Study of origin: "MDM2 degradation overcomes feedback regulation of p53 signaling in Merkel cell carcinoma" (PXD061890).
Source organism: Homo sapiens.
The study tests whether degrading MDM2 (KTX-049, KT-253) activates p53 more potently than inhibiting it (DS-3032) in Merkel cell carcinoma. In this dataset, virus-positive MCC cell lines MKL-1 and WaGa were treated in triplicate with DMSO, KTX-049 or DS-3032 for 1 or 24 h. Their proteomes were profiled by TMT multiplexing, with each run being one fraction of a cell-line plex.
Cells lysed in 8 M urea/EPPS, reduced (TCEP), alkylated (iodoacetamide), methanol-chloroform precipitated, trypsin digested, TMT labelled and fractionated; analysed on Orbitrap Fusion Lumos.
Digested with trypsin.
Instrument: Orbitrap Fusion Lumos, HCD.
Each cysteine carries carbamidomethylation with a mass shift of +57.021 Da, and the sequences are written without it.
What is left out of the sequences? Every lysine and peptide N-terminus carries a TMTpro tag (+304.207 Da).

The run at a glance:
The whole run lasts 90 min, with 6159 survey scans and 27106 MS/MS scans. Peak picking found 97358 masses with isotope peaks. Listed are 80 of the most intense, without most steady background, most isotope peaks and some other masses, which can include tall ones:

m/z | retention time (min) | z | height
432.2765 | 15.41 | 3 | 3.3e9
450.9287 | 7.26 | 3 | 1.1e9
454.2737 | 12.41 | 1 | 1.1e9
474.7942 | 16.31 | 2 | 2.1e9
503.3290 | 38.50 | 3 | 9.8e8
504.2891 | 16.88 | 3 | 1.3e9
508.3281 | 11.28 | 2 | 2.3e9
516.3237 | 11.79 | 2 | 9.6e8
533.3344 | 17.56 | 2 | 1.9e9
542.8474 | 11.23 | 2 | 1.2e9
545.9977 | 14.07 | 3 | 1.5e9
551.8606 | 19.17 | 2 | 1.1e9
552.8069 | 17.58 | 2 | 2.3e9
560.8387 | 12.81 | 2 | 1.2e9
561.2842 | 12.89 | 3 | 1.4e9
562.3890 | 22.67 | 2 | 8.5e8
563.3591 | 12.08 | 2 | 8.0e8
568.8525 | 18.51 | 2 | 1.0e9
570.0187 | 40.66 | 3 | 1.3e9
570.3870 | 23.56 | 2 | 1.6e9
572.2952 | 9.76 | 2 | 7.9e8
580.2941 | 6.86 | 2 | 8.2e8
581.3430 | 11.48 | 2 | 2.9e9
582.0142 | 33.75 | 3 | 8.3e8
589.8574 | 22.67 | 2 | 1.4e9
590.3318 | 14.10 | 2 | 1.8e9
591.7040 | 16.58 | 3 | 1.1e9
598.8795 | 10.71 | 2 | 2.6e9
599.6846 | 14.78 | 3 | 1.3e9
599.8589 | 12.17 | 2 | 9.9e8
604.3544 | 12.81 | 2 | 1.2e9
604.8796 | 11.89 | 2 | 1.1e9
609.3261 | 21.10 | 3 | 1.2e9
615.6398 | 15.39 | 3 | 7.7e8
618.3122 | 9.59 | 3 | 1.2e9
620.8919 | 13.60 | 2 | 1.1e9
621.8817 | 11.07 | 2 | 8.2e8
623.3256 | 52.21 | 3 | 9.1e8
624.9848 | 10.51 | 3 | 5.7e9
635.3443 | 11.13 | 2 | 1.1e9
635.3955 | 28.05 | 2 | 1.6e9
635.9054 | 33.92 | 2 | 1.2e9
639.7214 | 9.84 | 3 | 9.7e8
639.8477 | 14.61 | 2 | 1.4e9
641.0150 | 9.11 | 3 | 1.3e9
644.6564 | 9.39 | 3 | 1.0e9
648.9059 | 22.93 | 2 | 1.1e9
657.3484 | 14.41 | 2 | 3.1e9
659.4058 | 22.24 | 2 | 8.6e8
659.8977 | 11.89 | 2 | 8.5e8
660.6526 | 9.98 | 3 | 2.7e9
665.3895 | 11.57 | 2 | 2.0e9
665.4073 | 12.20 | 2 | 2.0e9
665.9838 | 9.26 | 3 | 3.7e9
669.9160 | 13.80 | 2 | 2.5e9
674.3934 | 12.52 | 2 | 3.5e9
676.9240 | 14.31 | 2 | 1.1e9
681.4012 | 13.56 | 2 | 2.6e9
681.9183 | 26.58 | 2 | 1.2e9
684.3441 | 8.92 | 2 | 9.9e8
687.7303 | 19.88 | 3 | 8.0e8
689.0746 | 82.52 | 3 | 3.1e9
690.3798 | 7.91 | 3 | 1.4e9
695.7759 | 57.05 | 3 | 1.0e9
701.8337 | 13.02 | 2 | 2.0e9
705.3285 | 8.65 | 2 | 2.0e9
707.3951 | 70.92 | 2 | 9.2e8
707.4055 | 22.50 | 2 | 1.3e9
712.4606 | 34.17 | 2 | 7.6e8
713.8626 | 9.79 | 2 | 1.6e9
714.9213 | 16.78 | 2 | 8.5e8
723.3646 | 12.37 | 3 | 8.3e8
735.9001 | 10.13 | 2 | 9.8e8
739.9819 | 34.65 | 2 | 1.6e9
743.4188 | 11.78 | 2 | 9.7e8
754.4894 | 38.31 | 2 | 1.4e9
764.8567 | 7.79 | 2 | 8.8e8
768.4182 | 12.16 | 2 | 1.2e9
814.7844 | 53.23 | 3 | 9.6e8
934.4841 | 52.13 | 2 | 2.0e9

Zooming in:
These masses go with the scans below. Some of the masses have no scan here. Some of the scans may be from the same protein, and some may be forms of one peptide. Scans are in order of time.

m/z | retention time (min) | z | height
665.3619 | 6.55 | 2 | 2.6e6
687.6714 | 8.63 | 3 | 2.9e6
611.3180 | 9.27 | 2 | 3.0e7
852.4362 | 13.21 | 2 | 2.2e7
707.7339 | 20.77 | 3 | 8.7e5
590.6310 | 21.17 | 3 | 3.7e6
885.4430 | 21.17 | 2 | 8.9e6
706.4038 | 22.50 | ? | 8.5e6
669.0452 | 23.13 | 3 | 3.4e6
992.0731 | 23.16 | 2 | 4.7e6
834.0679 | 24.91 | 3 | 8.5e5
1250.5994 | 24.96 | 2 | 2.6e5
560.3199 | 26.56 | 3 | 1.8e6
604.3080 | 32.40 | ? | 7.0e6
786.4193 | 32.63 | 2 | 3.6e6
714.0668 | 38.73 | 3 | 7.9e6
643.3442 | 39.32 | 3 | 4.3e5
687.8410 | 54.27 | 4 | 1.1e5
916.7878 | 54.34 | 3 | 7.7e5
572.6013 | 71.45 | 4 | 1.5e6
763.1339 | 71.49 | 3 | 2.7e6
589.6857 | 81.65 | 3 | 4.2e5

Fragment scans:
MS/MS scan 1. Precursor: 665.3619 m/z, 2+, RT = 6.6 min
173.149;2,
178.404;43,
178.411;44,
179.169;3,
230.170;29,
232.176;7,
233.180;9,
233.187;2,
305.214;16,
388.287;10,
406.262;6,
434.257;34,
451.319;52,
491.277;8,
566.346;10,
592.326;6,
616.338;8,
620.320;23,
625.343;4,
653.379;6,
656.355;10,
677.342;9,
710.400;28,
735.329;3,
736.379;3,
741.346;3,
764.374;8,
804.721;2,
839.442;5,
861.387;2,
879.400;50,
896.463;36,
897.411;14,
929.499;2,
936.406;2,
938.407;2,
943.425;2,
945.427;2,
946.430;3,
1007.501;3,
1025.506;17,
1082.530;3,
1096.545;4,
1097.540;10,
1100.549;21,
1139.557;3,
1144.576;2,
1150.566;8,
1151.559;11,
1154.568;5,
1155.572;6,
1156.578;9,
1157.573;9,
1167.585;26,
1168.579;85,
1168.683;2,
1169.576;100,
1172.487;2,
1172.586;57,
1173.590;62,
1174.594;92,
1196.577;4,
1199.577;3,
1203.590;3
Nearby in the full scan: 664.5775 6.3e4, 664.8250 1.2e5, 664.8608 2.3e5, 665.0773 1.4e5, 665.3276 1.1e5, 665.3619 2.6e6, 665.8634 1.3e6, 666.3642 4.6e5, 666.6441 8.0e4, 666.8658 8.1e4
Top candidate: EGEGSDK
How sure: 0.99
Peak assignments: 451.32 y(1), 566.35 y(2), 653.38 y(3), 710.40 y(4), 839.44 y(5), 896.46 y(6), 434.26 b(1), 491.28 b(2), 620.32 b(3), 677.34 b(4), 764.37 b(5), 879.40 b(6), 861.39 b(6)-H2O, 406.26 a(1), 592.33 a(3), 736.38 a(5), 656.36 parent-H2O²⁺, 305.21 intact tag

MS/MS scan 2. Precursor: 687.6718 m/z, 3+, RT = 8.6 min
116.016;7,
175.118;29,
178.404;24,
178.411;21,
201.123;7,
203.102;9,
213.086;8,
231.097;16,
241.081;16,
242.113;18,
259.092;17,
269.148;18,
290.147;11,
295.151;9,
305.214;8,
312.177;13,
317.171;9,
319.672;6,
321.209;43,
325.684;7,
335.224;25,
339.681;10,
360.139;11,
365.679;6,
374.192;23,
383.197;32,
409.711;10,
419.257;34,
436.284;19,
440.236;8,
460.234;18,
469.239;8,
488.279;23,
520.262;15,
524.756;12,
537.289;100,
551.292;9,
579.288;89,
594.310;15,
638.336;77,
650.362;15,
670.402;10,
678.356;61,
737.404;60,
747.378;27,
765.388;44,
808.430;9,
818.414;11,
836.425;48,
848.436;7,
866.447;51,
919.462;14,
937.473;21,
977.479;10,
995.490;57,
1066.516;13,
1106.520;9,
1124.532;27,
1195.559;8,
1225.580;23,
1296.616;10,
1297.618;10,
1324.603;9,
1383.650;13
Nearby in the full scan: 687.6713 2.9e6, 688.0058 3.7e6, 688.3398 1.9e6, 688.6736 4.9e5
Top candidate: NCVSATEEEVTPQHR
How sure: 0.99
Peak assignments: 175.12 y(1), 312.18 y(2), 440.24 y(3), 537.29 y(4), 269.15 y(4)²⁺, 638.34 y(5), 319.67 y(5)²⁺, 737.40 y(6), 866.45 y(7), 995.49 y(8), 1124.53 y(9), 1225.58 y(10), 1296.62 y(11), 1383.65 y(12), 419.26 b(1), 579.29 b(2), 678.36 b(3), 765.39 b(4), 836.43 b(5), 937.47 b(6), 1066.52 b(7), 1195.56 b(8), 1324.60 b(9), 295.15 y(2)-NH3, 520.26 y(4)-NH3, 848.44 y(7)-H2O, 977.48 y(8)-H2O, 1106.52 y(9)-H2O, 747.38 b(4)-H2O, 818.41 b(5)-H2O, 919.46 b(6)-H2O, 551.29 a(2), 650.36 a(3), 808.43 a(5), 201.12 internal VT, 203.10 internal TE-CO, 213.09 internal TE-H2O, 231.10 internal TE, 241.08 internal EE-H2O, 259.09 internal EE, 360.14 internal TEE, 305.21 intact tag, 1297.62 y(11) M+1

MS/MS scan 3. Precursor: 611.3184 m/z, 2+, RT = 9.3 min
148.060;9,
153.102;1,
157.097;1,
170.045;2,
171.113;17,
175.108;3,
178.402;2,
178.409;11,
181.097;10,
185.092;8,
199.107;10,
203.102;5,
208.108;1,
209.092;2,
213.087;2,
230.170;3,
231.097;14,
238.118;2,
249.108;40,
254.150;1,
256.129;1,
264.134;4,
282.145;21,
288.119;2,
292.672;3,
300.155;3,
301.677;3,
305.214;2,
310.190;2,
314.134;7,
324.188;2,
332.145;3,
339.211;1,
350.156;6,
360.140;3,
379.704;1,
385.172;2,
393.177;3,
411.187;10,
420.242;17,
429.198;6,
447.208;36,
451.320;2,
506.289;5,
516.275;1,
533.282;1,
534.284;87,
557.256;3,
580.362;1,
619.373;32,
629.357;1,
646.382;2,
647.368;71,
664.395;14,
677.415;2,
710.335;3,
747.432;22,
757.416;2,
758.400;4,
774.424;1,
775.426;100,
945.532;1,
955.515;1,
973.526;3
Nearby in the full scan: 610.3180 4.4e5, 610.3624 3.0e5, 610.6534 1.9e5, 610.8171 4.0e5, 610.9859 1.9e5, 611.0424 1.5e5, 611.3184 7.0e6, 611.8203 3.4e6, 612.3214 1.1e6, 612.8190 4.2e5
Top candidate: DNIQPTTE
How sure: 0.99
Peak assignments: 148.06 y(1), 249.11 y(2), 350.16 y(3), 447.21 y(4), 420.24 b(1), 534.28 b(2), 647.37 b(3), 775.43 b(4), 973.53 b(6), 231.10 y(2)-H2O, 332.15 y(3)-H2O, 429.20 y(4)-H2O, 557.26 y(5)-H2O, 516.28 b(2)-H2O, 629.36 b(3)-H2O, 757.42 b(4)-H2O, 758.40 b(4)-NH3, 955.52 b(6)-H2O, 506.29 a(2), 619.37 a(3), 747.43 a(4), 945.53 a(6), 171.11 internal PT-CO, 175.11 internal TT-CO, 181.10 internal PT-H2O, 185.09 internal TT-H2O, 199.11 internal PT, 203.10 internal TT, 282.15 internal PTT-H2O, 300.16 internal PTT, 305.21 intact tag

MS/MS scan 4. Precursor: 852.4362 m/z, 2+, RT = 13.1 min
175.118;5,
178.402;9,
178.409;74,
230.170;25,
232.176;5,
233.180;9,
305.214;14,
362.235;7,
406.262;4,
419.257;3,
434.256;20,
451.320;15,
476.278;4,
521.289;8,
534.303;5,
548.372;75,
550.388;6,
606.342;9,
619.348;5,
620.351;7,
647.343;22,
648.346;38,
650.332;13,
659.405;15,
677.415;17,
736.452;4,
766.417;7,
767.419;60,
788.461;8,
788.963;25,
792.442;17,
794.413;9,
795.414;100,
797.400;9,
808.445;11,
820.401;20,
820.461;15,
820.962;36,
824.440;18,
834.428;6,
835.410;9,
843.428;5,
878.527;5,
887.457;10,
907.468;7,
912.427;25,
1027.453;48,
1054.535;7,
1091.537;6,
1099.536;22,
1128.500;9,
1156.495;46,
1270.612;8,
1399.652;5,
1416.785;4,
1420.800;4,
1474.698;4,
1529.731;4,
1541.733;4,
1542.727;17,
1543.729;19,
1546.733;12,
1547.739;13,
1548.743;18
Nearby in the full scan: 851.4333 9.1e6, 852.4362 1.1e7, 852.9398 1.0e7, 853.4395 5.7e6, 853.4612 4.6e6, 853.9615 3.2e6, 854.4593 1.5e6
Top candidate: ESEFDDEPK
How sure: 0.99
Peak assignments: 451.32 y(1), 548.37 y(2), 677.42 y(3), 792.44 y(4), 907.47 y(5), 1054.54 y(6), 1270.61 y(8), 434.26 b(1), 521.29 b(2), 650.33 b(3), 797.40 b(4), 912.43 b(5), 1027.45 b(6), 1156.50 b(7), 659.41 y(3)-H2O, 406.26 a(1), 1128.50 a(7), 843.43 parent-H2O²⁺, 305.21 intact tag

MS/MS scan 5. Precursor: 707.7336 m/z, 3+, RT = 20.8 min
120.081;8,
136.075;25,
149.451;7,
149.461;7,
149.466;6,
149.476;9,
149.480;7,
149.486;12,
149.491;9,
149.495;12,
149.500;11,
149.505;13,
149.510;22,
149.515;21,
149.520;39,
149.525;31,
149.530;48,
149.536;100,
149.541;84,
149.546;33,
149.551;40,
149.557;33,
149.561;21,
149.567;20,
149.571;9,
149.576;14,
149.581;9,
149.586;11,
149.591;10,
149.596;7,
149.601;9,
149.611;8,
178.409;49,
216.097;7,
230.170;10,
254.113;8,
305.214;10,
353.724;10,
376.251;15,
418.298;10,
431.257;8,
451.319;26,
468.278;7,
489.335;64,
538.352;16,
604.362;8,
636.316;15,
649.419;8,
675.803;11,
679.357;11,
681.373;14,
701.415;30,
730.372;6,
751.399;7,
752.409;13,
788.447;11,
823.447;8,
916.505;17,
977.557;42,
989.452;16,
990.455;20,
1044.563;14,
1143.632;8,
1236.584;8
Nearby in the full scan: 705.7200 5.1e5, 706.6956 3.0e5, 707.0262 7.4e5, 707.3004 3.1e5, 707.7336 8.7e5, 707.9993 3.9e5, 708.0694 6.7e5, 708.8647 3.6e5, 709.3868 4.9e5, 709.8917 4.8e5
Top candidate: ALPDSQQVPSSPASK isolated at M+1
How sure: 0.99
Peak assignments: 451.32 y(1), 538.35 y(2), 353.72 y(4)²⁺, 977.56 y(7), 376.25 b(1), 489.34 b(2), 701.42 b(4), 788.45 b(5), 916.51 b(6), 1044.56 b(7), 1143.63 b(8), 305.21 intact tag

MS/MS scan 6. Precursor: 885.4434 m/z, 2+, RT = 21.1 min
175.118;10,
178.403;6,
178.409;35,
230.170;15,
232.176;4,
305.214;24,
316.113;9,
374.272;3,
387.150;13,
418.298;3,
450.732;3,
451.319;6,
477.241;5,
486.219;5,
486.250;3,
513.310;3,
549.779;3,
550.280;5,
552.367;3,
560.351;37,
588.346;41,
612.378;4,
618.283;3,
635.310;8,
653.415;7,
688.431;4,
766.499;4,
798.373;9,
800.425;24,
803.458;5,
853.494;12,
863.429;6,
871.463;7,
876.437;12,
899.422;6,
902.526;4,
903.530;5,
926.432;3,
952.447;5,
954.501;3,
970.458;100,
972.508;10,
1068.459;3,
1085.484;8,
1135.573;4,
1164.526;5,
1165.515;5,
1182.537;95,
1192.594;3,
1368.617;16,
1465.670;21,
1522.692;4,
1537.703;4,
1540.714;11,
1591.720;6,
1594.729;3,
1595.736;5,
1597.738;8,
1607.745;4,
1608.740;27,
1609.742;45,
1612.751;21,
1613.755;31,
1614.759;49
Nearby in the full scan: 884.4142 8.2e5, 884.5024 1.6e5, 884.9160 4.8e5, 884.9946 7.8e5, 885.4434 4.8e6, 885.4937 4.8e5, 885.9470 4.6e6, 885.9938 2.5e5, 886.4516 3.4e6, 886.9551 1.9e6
Top candidate: PWPDATYGTGSASR
How sure: 0.99
Peak assignments: 175.12 y(1), 477.24 y(5), 635.31 y(7), 798.37 y(8), 899.42 y(9), 970.46 y(10), 1085.48 y(11), 1182.54 y(12), 1368.62 y(13), 588.35 b(2), 800.43 b(4), 871.46 b(5), 972.51 b(6), 1135.57 b(7), 1192.59 b(8), 618.28 y(7)-NH3, 952.45 y(10)-H2O, 1068.46 y(11)-NH3, 1164.53 y(12)-H2O, 1165.52 y(12)-NH3, 954.50 b(6)-H2O, 374.27 a(1), 560.35 a(2), 876.44 parent-H2O²⁺, 305.21 intact tag

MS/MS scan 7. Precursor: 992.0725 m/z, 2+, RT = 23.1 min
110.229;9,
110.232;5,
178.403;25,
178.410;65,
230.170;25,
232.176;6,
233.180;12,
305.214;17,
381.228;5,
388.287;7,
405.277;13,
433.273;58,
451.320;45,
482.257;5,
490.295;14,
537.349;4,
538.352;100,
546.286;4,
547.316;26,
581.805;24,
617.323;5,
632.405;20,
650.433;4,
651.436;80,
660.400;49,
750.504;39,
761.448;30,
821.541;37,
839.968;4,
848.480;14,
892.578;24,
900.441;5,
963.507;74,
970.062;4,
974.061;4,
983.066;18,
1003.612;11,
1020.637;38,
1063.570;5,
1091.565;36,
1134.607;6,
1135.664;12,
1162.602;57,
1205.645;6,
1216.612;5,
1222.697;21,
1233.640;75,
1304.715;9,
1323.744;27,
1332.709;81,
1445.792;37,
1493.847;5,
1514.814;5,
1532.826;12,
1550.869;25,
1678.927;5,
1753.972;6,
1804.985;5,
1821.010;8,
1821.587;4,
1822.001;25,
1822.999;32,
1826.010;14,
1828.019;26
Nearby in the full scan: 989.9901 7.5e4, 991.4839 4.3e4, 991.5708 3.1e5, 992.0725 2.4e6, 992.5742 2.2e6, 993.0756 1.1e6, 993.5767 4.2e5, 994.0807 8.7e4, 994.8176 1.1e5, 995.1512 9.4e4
Top candidate: QGGITSDQAAVISK
How sure: 0.99
Peak assignments: 451.32 y(1), 538.35 y(2), 651.44 y(3), 750.50 y(4), 821.54 y(5), 892.58 y(6), 1020.64 y(7), 1135.66 y(8), 1222.70 y(9), 1323.74 y(10), 1493.85 y(12), 1550.87 y(13), 433.27 b(1), 490.30 b(2), 547.32 b(3), 660.40 b(4), 761.45 b(5), 848.48 b(6), 963.51 b(7), 1091.57 b(8), 1162.60 b(9), 1233.64 b(10), 1332.71 b(11), 1445.79 b(12), 1532.83 b(13), 1003.61 y(7)-NH3, 1216.61 b(10)-NH3, 1514.81 b(13)-H2O, 405.28 a(1), 632.41 a(4), 1063.57 a(8), 1134.61 a(9), 1205.65 a(10), 1304.72 a(11), 983.07 parent-H2O²⁺, 305.21 intact tag

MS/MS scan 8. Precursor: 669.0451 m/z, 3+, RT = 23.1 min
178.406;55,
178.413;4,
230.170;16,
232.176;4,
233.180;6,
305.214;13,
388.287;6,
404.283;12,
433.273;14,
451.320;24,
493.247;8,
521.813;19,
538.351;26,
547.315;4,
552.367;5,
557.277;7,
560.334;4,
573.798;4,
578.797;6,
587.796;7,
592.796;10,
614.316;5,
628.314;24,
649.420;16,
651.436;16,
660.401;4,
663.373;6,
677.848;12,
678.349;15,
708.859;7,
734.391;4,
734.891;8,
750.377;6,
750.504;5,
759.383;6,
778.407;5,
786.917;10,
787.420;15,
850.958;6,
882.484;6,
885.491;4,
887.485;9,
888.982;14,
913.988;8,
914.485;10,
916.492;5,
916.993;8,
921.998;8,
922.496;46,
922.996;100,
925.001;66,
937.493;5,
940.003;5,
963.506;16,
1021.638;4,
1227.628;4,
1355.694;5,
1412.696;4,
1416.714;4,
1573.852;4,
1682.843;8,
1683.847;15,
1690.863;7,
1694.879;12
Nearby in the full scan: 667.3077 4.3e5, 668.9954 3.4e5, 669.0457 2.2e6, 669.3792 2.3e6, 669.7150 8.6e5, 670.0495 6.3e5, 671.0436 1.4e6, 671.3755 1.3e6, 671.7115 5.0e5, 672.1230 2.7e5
Top candidate: no peptide assigned

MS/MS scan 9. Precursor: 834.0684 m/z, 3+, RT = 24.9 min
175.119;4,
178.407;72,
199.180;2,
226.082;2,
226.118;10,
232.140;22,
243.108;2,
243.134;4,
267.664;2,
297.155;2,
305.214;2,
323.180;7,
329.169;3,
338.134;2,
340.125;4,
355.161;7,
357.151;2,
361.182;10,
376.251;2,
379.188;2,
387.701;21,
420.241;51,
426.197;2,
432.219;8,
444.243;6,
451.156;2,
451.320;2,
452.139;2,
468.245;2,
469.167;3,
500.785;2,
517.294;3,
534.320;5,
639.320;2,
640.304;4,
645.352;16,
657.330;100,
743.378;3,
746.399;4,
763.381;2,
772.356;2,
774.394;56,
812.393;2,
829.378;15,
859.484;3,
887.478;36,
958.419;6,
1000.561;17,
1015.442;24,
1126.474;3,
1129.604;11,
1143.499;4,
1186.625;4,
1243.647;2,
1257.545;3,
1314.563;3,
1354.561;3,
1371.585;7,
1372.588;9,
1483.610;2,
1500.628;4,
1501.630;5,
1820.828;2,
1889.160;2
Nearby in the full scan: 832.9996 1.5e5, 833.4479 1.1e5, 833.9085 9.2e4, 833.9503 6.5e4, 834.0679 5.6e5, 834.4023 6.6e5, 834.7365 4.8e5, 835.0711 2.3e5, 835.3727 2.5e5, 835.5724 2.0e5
Top candidate: DPQELLEGGNQGEGDPQAEGR
How sure: 0.99
Peak assignments: 175.12 y(1), 232.14 y(2), 361.18 y(3), 432.22 y(4), 657.33 y(6), 329.17 y(6)²⁺, 772.36 y(7), 829.38 y(8), 958.42 y(9), 1015.44 y(10), 1143.50 y(11), 1257.55 y(12), 1314.56 y(13), 1371.59 y(14), 1500.63 y(15), 420.24 b(1), 517.29 b(2), 645.35 b(3), 774.39 b(4), 887.48 b(5), 1000.56 b(6), 1129.60 b(7), 1186.63 b(8), 1243.65 b(9), 639.32 y(6)-H2O, 640.30 y(6)-NH3, 1126.47 y(11)-NH3, 1354.56 y(14)-NH3, 1483.61 y(15)-NH3, 746.40 a(4), 859.48 a(5), 226.12 internal PQ, 243.11 internal NQ, 243.13 internal EL, 297.16 internal PQA, 355.16 internal PQE, 357.15 internal GGNQ, 426.20 internal PQAE, 468.25 internal PQEL, 305.21 intact tag, 1372.59 y(14) M+1, 1501.63 y(15) M+1

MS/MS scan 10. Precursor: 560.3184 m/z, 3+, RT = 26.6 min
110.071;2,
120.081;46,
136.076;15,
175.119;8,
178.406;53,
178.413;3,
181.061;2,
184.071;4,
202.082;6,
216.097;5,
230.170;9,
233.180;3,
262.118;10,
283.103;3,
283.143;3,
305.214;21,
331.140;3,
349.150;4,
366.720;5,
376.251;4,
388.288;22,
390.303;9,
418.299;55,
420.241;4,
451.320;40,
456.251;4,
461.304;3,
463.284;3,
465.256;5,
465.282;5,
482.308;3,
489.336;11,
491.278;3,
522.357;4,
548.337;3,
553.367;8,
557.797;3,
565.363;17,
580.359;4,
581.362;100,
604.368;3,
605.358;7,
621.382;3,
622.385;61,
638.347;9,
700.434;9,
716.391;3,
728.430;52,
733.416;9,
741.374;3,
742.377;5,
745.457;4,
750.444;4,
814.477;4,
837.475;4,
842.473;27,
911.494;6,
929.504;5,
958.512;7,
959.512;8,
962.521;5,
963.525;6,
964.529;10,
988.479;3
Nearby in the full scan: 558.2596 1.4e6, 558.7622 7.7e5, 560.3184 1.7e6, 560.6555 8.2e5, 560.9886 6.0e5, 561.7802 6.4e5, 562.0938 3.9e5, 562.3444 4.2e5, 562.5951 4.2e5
Top candidate: LYFNSQGNK
How sure: 0.99
Peak assignments: 451.32 y(1), 565.36 y(2), 622.39 y(3), 750.44 y(4), 837.48 y(5), 418.30 b(1), 581.36 b(2), 728.43 b(3), 842.47 b(4), 929.50 b(5), 548.34 y(2)-NH3, 605.36 y(3)-NH3, 733.42 y(4)-NH3, 911.49 b(5)-H2O, 390.30 a(1), 553.37 a(2), 700.43 a(3), 814.48 a(4), 184.07 internal NS-H2O, 202.08 internal NS, 216.10 internal SQ, 262.12 internal FN, 331.14 internal FNS-H2O, 349.15 internal FNS, 120.08 immonium F, 136.08 immonium Y, 305.21 intact tag

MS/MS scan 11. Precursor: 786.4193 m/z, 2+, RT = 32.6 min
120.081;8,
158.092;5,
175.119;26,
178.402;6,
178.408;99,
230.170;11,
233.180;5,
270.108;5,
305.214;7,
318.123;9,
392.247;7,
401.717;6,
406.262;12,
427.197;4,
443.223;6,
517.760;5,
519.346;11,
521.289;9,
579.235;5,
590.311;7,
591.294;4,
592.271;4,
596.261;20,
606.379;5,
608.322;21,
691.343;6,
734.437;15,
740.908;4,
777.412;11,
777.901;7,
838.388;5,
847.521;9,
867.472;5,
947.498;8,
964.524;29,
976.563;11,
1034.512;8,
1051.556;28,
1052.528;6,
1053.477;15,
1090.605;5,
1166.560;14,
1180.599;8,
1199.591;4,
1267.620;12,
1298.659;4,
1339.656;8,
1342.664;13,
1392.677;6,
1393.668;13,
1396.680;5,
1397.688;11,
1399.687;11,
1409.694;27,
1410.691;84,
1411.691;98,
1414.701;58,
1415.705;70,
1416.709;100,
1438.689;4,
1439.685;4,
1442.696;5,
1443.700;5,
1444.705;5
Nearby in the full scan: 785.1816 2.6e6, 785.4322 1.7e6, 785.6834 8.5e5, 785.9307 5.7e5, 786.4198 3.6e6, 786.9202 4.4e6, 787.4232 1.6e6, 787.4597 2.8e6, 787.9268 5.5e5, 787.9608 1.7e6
Top candidate: TISQLENFCR
How sure: 0.90
Peak assignments: 175.12 y(1), 596.26 y(4), 838.39 y(6), 1053.48 y(8), 1166.56 y(9), 406.26 b(1), 519.35 b(2), 606.38 b(3), 734.44 b(4), 847.52 b(5), 976.56 b(6), 1090.61 b(7), 158.09 y(1)-NH3, 318.12 y(2)-NH3, 579.24 y(4)-NH3, 777.41 parent-H2O²⁺, 777.90 parent-NH3²⁺, 120.08 immonium F, 305.21 intact tag

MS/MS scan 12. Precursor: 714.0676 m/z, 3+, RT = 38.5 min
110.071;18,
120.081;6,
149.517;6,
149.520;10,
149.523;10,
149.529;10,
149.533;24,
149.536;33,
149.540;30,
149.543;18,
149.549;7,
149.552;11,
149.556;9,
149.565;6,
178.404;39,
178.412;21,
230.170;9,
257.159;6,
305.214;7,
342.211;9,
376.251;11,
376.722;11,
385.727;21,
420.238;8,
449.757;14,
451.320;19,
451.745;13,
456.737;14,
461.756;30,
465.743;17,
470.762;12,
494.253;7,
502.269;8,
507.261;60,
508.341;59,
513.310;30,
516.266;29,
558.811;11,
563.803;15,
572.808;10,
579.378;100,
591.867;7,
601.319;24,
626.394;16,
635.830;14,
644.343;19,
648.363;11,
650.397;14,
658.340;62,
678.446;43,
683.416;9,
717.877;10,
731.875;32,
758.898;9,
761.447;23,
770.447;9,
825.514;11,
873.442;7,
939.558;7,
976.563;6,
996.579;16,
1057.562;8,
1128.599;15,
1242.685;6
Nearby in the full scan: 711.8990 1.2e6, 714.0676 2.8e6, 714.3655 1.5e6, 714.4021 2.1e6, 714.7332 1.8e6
Top candidate: AHLGSCTLGNFVAGK
How sure: 0.99
Peak assignments: 451.32 y(1), 508.34 y(2), 579.38 y(3), 678.45 y(4), 825.51 y(5), 939.56 y(6), 996.58 y(7), 376.25 b(1), 513.31 b(2), 257.16 b(2)²⁺, 626.39 b(3), 683.42 b(4), 342.21 b(4)²⁺, 770.45 b(5), 385.73 b(5)²⁺, 465.74 b(6)²⁺, 516.27 b(7)²⁺, 572.81 b(8)²⁺, 601.32 b(9)²⁺, 658.34 b(10)²⁺, 731.88 b(11)²⁺, 376.72 b(5)-H2O²⁺, 456.74 b(6)-H2O²⁺, 507.26 b(7)-H2O²⁺, 563.80 b(8)-H2O²⁺, 110.07 immonium H, 120.08 immonium F, 305.21 intact tag
Likely also present: GNTALHIAALAGQDEVVR, charge 3, m/z 713.73; its peaks: 648.36 b(4), 761.45 b(5), 873.44 y(8), 1057.56 y(10), 1128.60 y(11)

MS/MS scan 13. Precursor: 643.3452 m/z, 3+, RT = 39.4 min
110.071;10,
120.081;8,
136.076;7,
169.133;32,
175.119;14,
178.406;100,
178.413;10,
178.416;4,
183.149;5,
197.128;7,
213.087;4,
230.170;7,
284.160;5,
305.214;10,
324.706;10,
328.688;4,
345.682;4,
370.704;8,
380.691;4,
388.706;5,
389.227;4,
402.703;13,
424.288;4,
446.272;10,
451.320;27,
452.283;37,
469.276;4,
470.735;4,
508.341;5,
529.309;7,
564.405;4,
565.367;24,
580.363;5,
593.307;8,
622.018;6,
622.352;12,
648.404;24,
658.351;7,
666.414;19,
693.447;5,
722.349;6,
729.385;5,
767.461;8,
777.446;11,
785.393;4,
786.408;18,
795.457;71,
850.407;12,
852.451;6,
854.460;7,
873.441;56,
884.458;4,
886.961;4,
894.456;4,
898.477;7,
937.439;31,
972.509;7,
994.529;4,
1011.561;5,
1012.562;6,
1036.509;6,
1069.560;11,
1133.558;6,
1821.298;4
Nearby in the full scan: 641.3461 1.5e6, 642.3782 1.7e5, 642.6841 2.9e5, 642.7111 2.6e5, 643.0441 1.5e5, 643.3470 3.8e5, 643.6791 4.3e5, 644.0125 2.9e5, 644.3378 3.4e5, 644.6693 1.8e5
Top candidate: FITEPVSGAEM[+15.9949]GTLR
How sure: 0.99
Peak assignments: 175.12 y(1), 446.27 y(4), 593.31 y(5), 722.35 y(6), 850.41 y(8), 937.44 y(9), 1036.51 y(10), 1133.56 y(11), 452.28 b(1), 565.37 b(2), 666.41 b(3), 795.46 b(4), 529.31 y(5)-CH4SO, 658.35 y(6)-CH4SO, 729.39 y(7)-CH4SO, 786.41 y(8)-CH4SO, 873.44 y(9)-CH4SO, 972.51 y(10)-CH4SO, 1069.56 y(11)-CH4SO, 648.40 b(3)-H2O, 777.45 b(4)-H2O, 424.29 a(1), 767.46 a(4), 284.16 internal PVS, 120.08 immonium F, 305.21 intact tag

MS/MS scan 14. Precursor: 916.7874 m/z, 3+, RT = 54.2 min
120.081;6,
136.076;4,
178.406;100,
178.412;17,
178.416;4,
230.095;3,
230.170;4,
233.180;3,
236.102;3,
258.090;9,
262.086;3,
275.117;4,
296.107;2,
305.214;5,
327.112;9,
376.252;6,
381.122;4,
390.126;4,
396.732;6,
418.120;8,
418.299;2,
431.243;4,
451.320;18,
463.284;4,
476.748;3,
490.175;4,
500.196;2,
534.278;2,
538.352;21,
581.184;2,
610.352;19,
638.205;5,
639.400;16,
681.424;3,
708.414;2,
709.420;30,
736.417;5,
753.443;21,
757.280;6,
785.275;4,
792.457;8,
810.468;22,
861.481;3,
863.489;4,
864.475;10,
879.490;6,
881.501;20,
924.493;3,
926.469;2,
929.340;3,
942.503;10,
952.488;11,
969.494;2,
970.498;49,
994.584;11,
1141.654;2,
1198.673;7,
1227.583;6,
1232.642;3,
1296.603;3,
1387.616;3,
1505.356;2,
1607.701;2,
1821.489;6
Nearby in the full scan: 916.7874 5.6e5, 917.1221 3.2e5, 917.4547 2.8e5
Top candidate: ASFVTCPCCYGFIQNTSK
How sure: 0.99
Peak assignments: 451.32 y(1), 538.35 y(2), 639.40 y(3), 753.44 y(4), 881.50 y(5), 994.58 y(6), 1141.65 y(7), 1198.67 y(8), 376.25 b(1), 463.28 b(2), 610.35 b(3), 709.42 b(4), 810.47 b(5), 970.50 b(6), 1227.58 b(8), 1387.62 b(9), 1607.70 b(11), 736.42 y(4)-NH3, 863.49 y(5)-H2O, 864.48 y(5)-NH3, 792.46 b(5)-H2O, 952.49 b(6)-H2O, 681.42 a(4), 942.50 a(6), 230.10 internal CP-CO, 258.09 internal CP, 262.09 internal TC, 381.12 internal CYG, 418.12 internal CPC, 581.18 internal PCCY, 638.21 internal PCCYG, 785.28 internal PCCYGF, 120.08 immonium F, 136.08 immonium Y, 305.21 intact tag

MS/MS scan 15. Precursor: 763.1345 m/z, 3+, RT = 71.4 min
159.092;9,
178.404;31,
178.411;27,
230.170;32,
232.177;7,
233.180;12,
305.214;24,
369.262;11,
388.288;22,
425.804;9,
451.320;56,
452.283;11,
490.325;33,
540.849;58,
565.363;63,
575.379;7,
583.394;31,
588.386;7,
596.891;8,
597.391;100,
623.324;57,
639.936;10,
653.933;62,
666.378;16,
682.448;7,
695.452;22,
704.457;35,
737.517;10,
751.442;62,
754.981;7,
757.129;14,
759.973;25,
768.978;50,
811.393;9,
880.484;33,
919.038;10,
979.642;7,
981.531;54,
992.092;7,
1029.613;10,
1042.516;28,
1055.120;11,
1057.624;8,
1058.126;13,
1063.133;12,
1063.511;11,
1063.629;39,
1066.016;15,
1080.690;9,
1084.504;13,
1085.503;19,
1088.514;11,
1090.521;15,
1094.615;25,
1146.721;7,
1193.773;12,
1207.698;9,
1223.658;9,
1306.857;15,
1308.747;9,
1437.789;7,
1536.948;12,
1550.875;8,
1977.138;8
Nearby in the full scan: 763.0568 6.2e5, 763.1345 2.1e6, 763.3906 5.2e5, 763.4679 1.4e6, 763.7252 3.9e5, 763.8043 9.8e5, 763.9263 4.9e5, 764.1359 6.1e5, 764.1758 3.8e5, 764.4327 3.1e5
Top candidate: KIETLLTEWNK
How sure: 0.99
Peak assignments: 451.32 y(1), 565.36 y(2), 751.44 y(3), 880.48 y(4), 981.53 y(5), 1094.62 y(6), 1207.70 y(7), 1308.75 y(8), 1437.79 y(9), 1550.88 y(10), 737.52 b(1), 369.26 b(1)²⁺, 425.80 b(2)²⁺, 979.64 b(3), 490.33 b(3)²⁺, 1080.69 b(4), 540.85 b(4)²⁺, 1193.77 b(5), 597.39 b(5)²⁺, 1306.86 b(6), 653.93 b(6)²⁺, 704.46 b(7)²⁺, 1536.95 b(8), 768.98 b(8)²⁺, 919.04 b(10)²⁺, 588.39 b(5)-H2O²⁺, 695.45 b(7)-H2O²⁺, 759.97 b(8)-H2O²⁺, 757.13 parent-H2O³⁺, 159.09 immonium W, 305.21 intact tag

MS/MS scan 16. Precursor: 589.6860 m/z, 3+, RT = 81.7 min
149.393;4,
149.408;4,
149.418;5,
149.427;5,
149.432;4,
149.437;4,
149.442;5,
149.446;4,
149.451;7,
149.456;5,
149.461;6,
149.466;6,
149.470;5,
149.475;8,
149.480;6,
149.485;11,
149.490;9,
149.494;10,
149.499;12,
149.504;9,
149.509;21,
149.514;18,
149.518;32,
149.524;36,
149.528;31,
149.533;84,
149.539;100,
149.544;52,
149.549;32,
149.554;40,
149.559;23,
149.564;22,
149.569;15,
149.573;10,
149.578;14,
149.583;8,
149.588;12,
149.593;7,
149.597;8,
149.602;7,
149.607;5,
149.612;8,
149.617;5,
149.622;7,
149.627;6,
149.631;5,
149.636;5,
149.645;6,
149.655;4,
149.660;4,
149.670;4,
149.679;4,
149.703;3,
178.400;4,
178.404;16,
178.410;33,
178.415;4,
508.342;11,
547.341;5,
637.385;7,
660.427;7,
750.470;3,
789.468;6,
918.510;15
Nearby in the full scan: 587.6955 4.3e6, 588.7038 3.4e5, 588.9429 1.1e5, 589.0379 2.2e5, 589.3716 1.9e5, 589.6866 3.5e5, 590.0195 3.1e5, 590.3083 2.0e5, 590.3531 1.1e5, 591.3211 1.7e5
Top candidate: ELLEEVLEGK
How sure: 0.90
Peak assignments: 508.34 y(2), 637.39 y(3), 750.47 y(4), 547.34 b(2), 660.43 b(3), 789.47 b(4), 918.51 b(5)

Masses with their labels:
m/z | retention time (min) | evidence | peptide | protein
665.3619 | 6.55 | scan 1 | EGEGSDK | THRAP3
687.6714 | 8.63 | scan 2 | NCVSATEEEVTPQHR | STK11IP
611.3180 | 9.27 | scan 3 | DNIQPTTE | THRAP3
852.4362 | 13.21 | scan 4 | ESEFDDEPK | THRAP3
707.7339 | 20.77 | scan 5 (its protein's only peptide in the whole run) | ALPDSQQVPSSPASK isolated at M+1 | RGS12 (rests on one peptide)
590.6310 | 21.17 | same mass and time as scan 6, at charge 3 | PWPDATYGTGSASR | THRAP3
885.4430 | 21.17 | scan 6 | PWPDATYGTGSASR | THRAP3
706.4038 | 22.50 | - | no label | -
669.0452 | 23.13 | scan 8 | no label | -
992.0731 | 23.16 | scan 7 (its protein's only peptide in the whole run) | QGGITSDQAAVISK | COMMD1 (rests on one peptide)
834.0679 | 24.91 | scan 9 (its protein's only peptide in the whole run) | DPQELLEGGNQGEGDPQAEGR | PPM1F (rests on one peptide)
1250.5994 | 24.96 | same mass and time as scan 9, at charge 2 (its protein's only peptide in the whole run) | DPQELLEGGNQGEGDPQAEGR | PPM1F (rests on one peptide)
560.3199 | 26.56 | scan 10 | LYFNSQGNK | DMXL2
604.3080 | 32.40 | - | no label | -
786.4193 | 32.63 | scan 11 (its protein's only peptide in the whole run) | TISQLENFCR | PAXBP1 (rests on one peptide)
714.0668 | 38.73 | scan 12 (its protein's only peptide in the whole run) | AHLGSCTLGNFVAGK | ZNF512 (rests on one peptide)
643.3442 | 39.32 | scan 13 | FITEPVSGAEM[+15.9949]GTLR | CGN
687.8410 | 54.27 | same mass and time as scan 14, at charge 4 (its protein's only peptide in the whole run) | ASFVTCPCCYGFIQNTSK | GSTCD (rests on one peptide)
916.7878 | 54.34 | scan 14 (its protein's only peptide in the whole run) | ASFVTCPCCYGFIQNTSK | GSTCD (rests on one peptide)
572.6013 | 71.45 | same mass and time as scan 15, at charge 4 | KIETLLTEWNK | DMXL2
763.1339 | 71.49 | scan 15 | KIETLLTEWNK | DMXL2
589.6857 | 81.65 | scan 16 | ELLEEVLEGK | CGN

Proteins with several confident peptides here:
- Scans 1, 3, 4 and 6: 4 peptides of Thyroid hormone receptor-associated protein 3 (THRAP3, Q9Y2W1). These scans cover residues 222-235, 443-451, 887-893 and 948-955 of its 955 residues.
- Scans 10 and 15: 2 peptides of DmX-like protein 2 (DMXL2, Q8TDJ6). These scans cover residues 494-504 and 2812-2820 of its 3036 residues.
- Scans 13 and 16: 2 peptides of Cingulin (CGN, Q9P2M7). These scans cover residues 22-36 and 474-483 of its 1203 residues.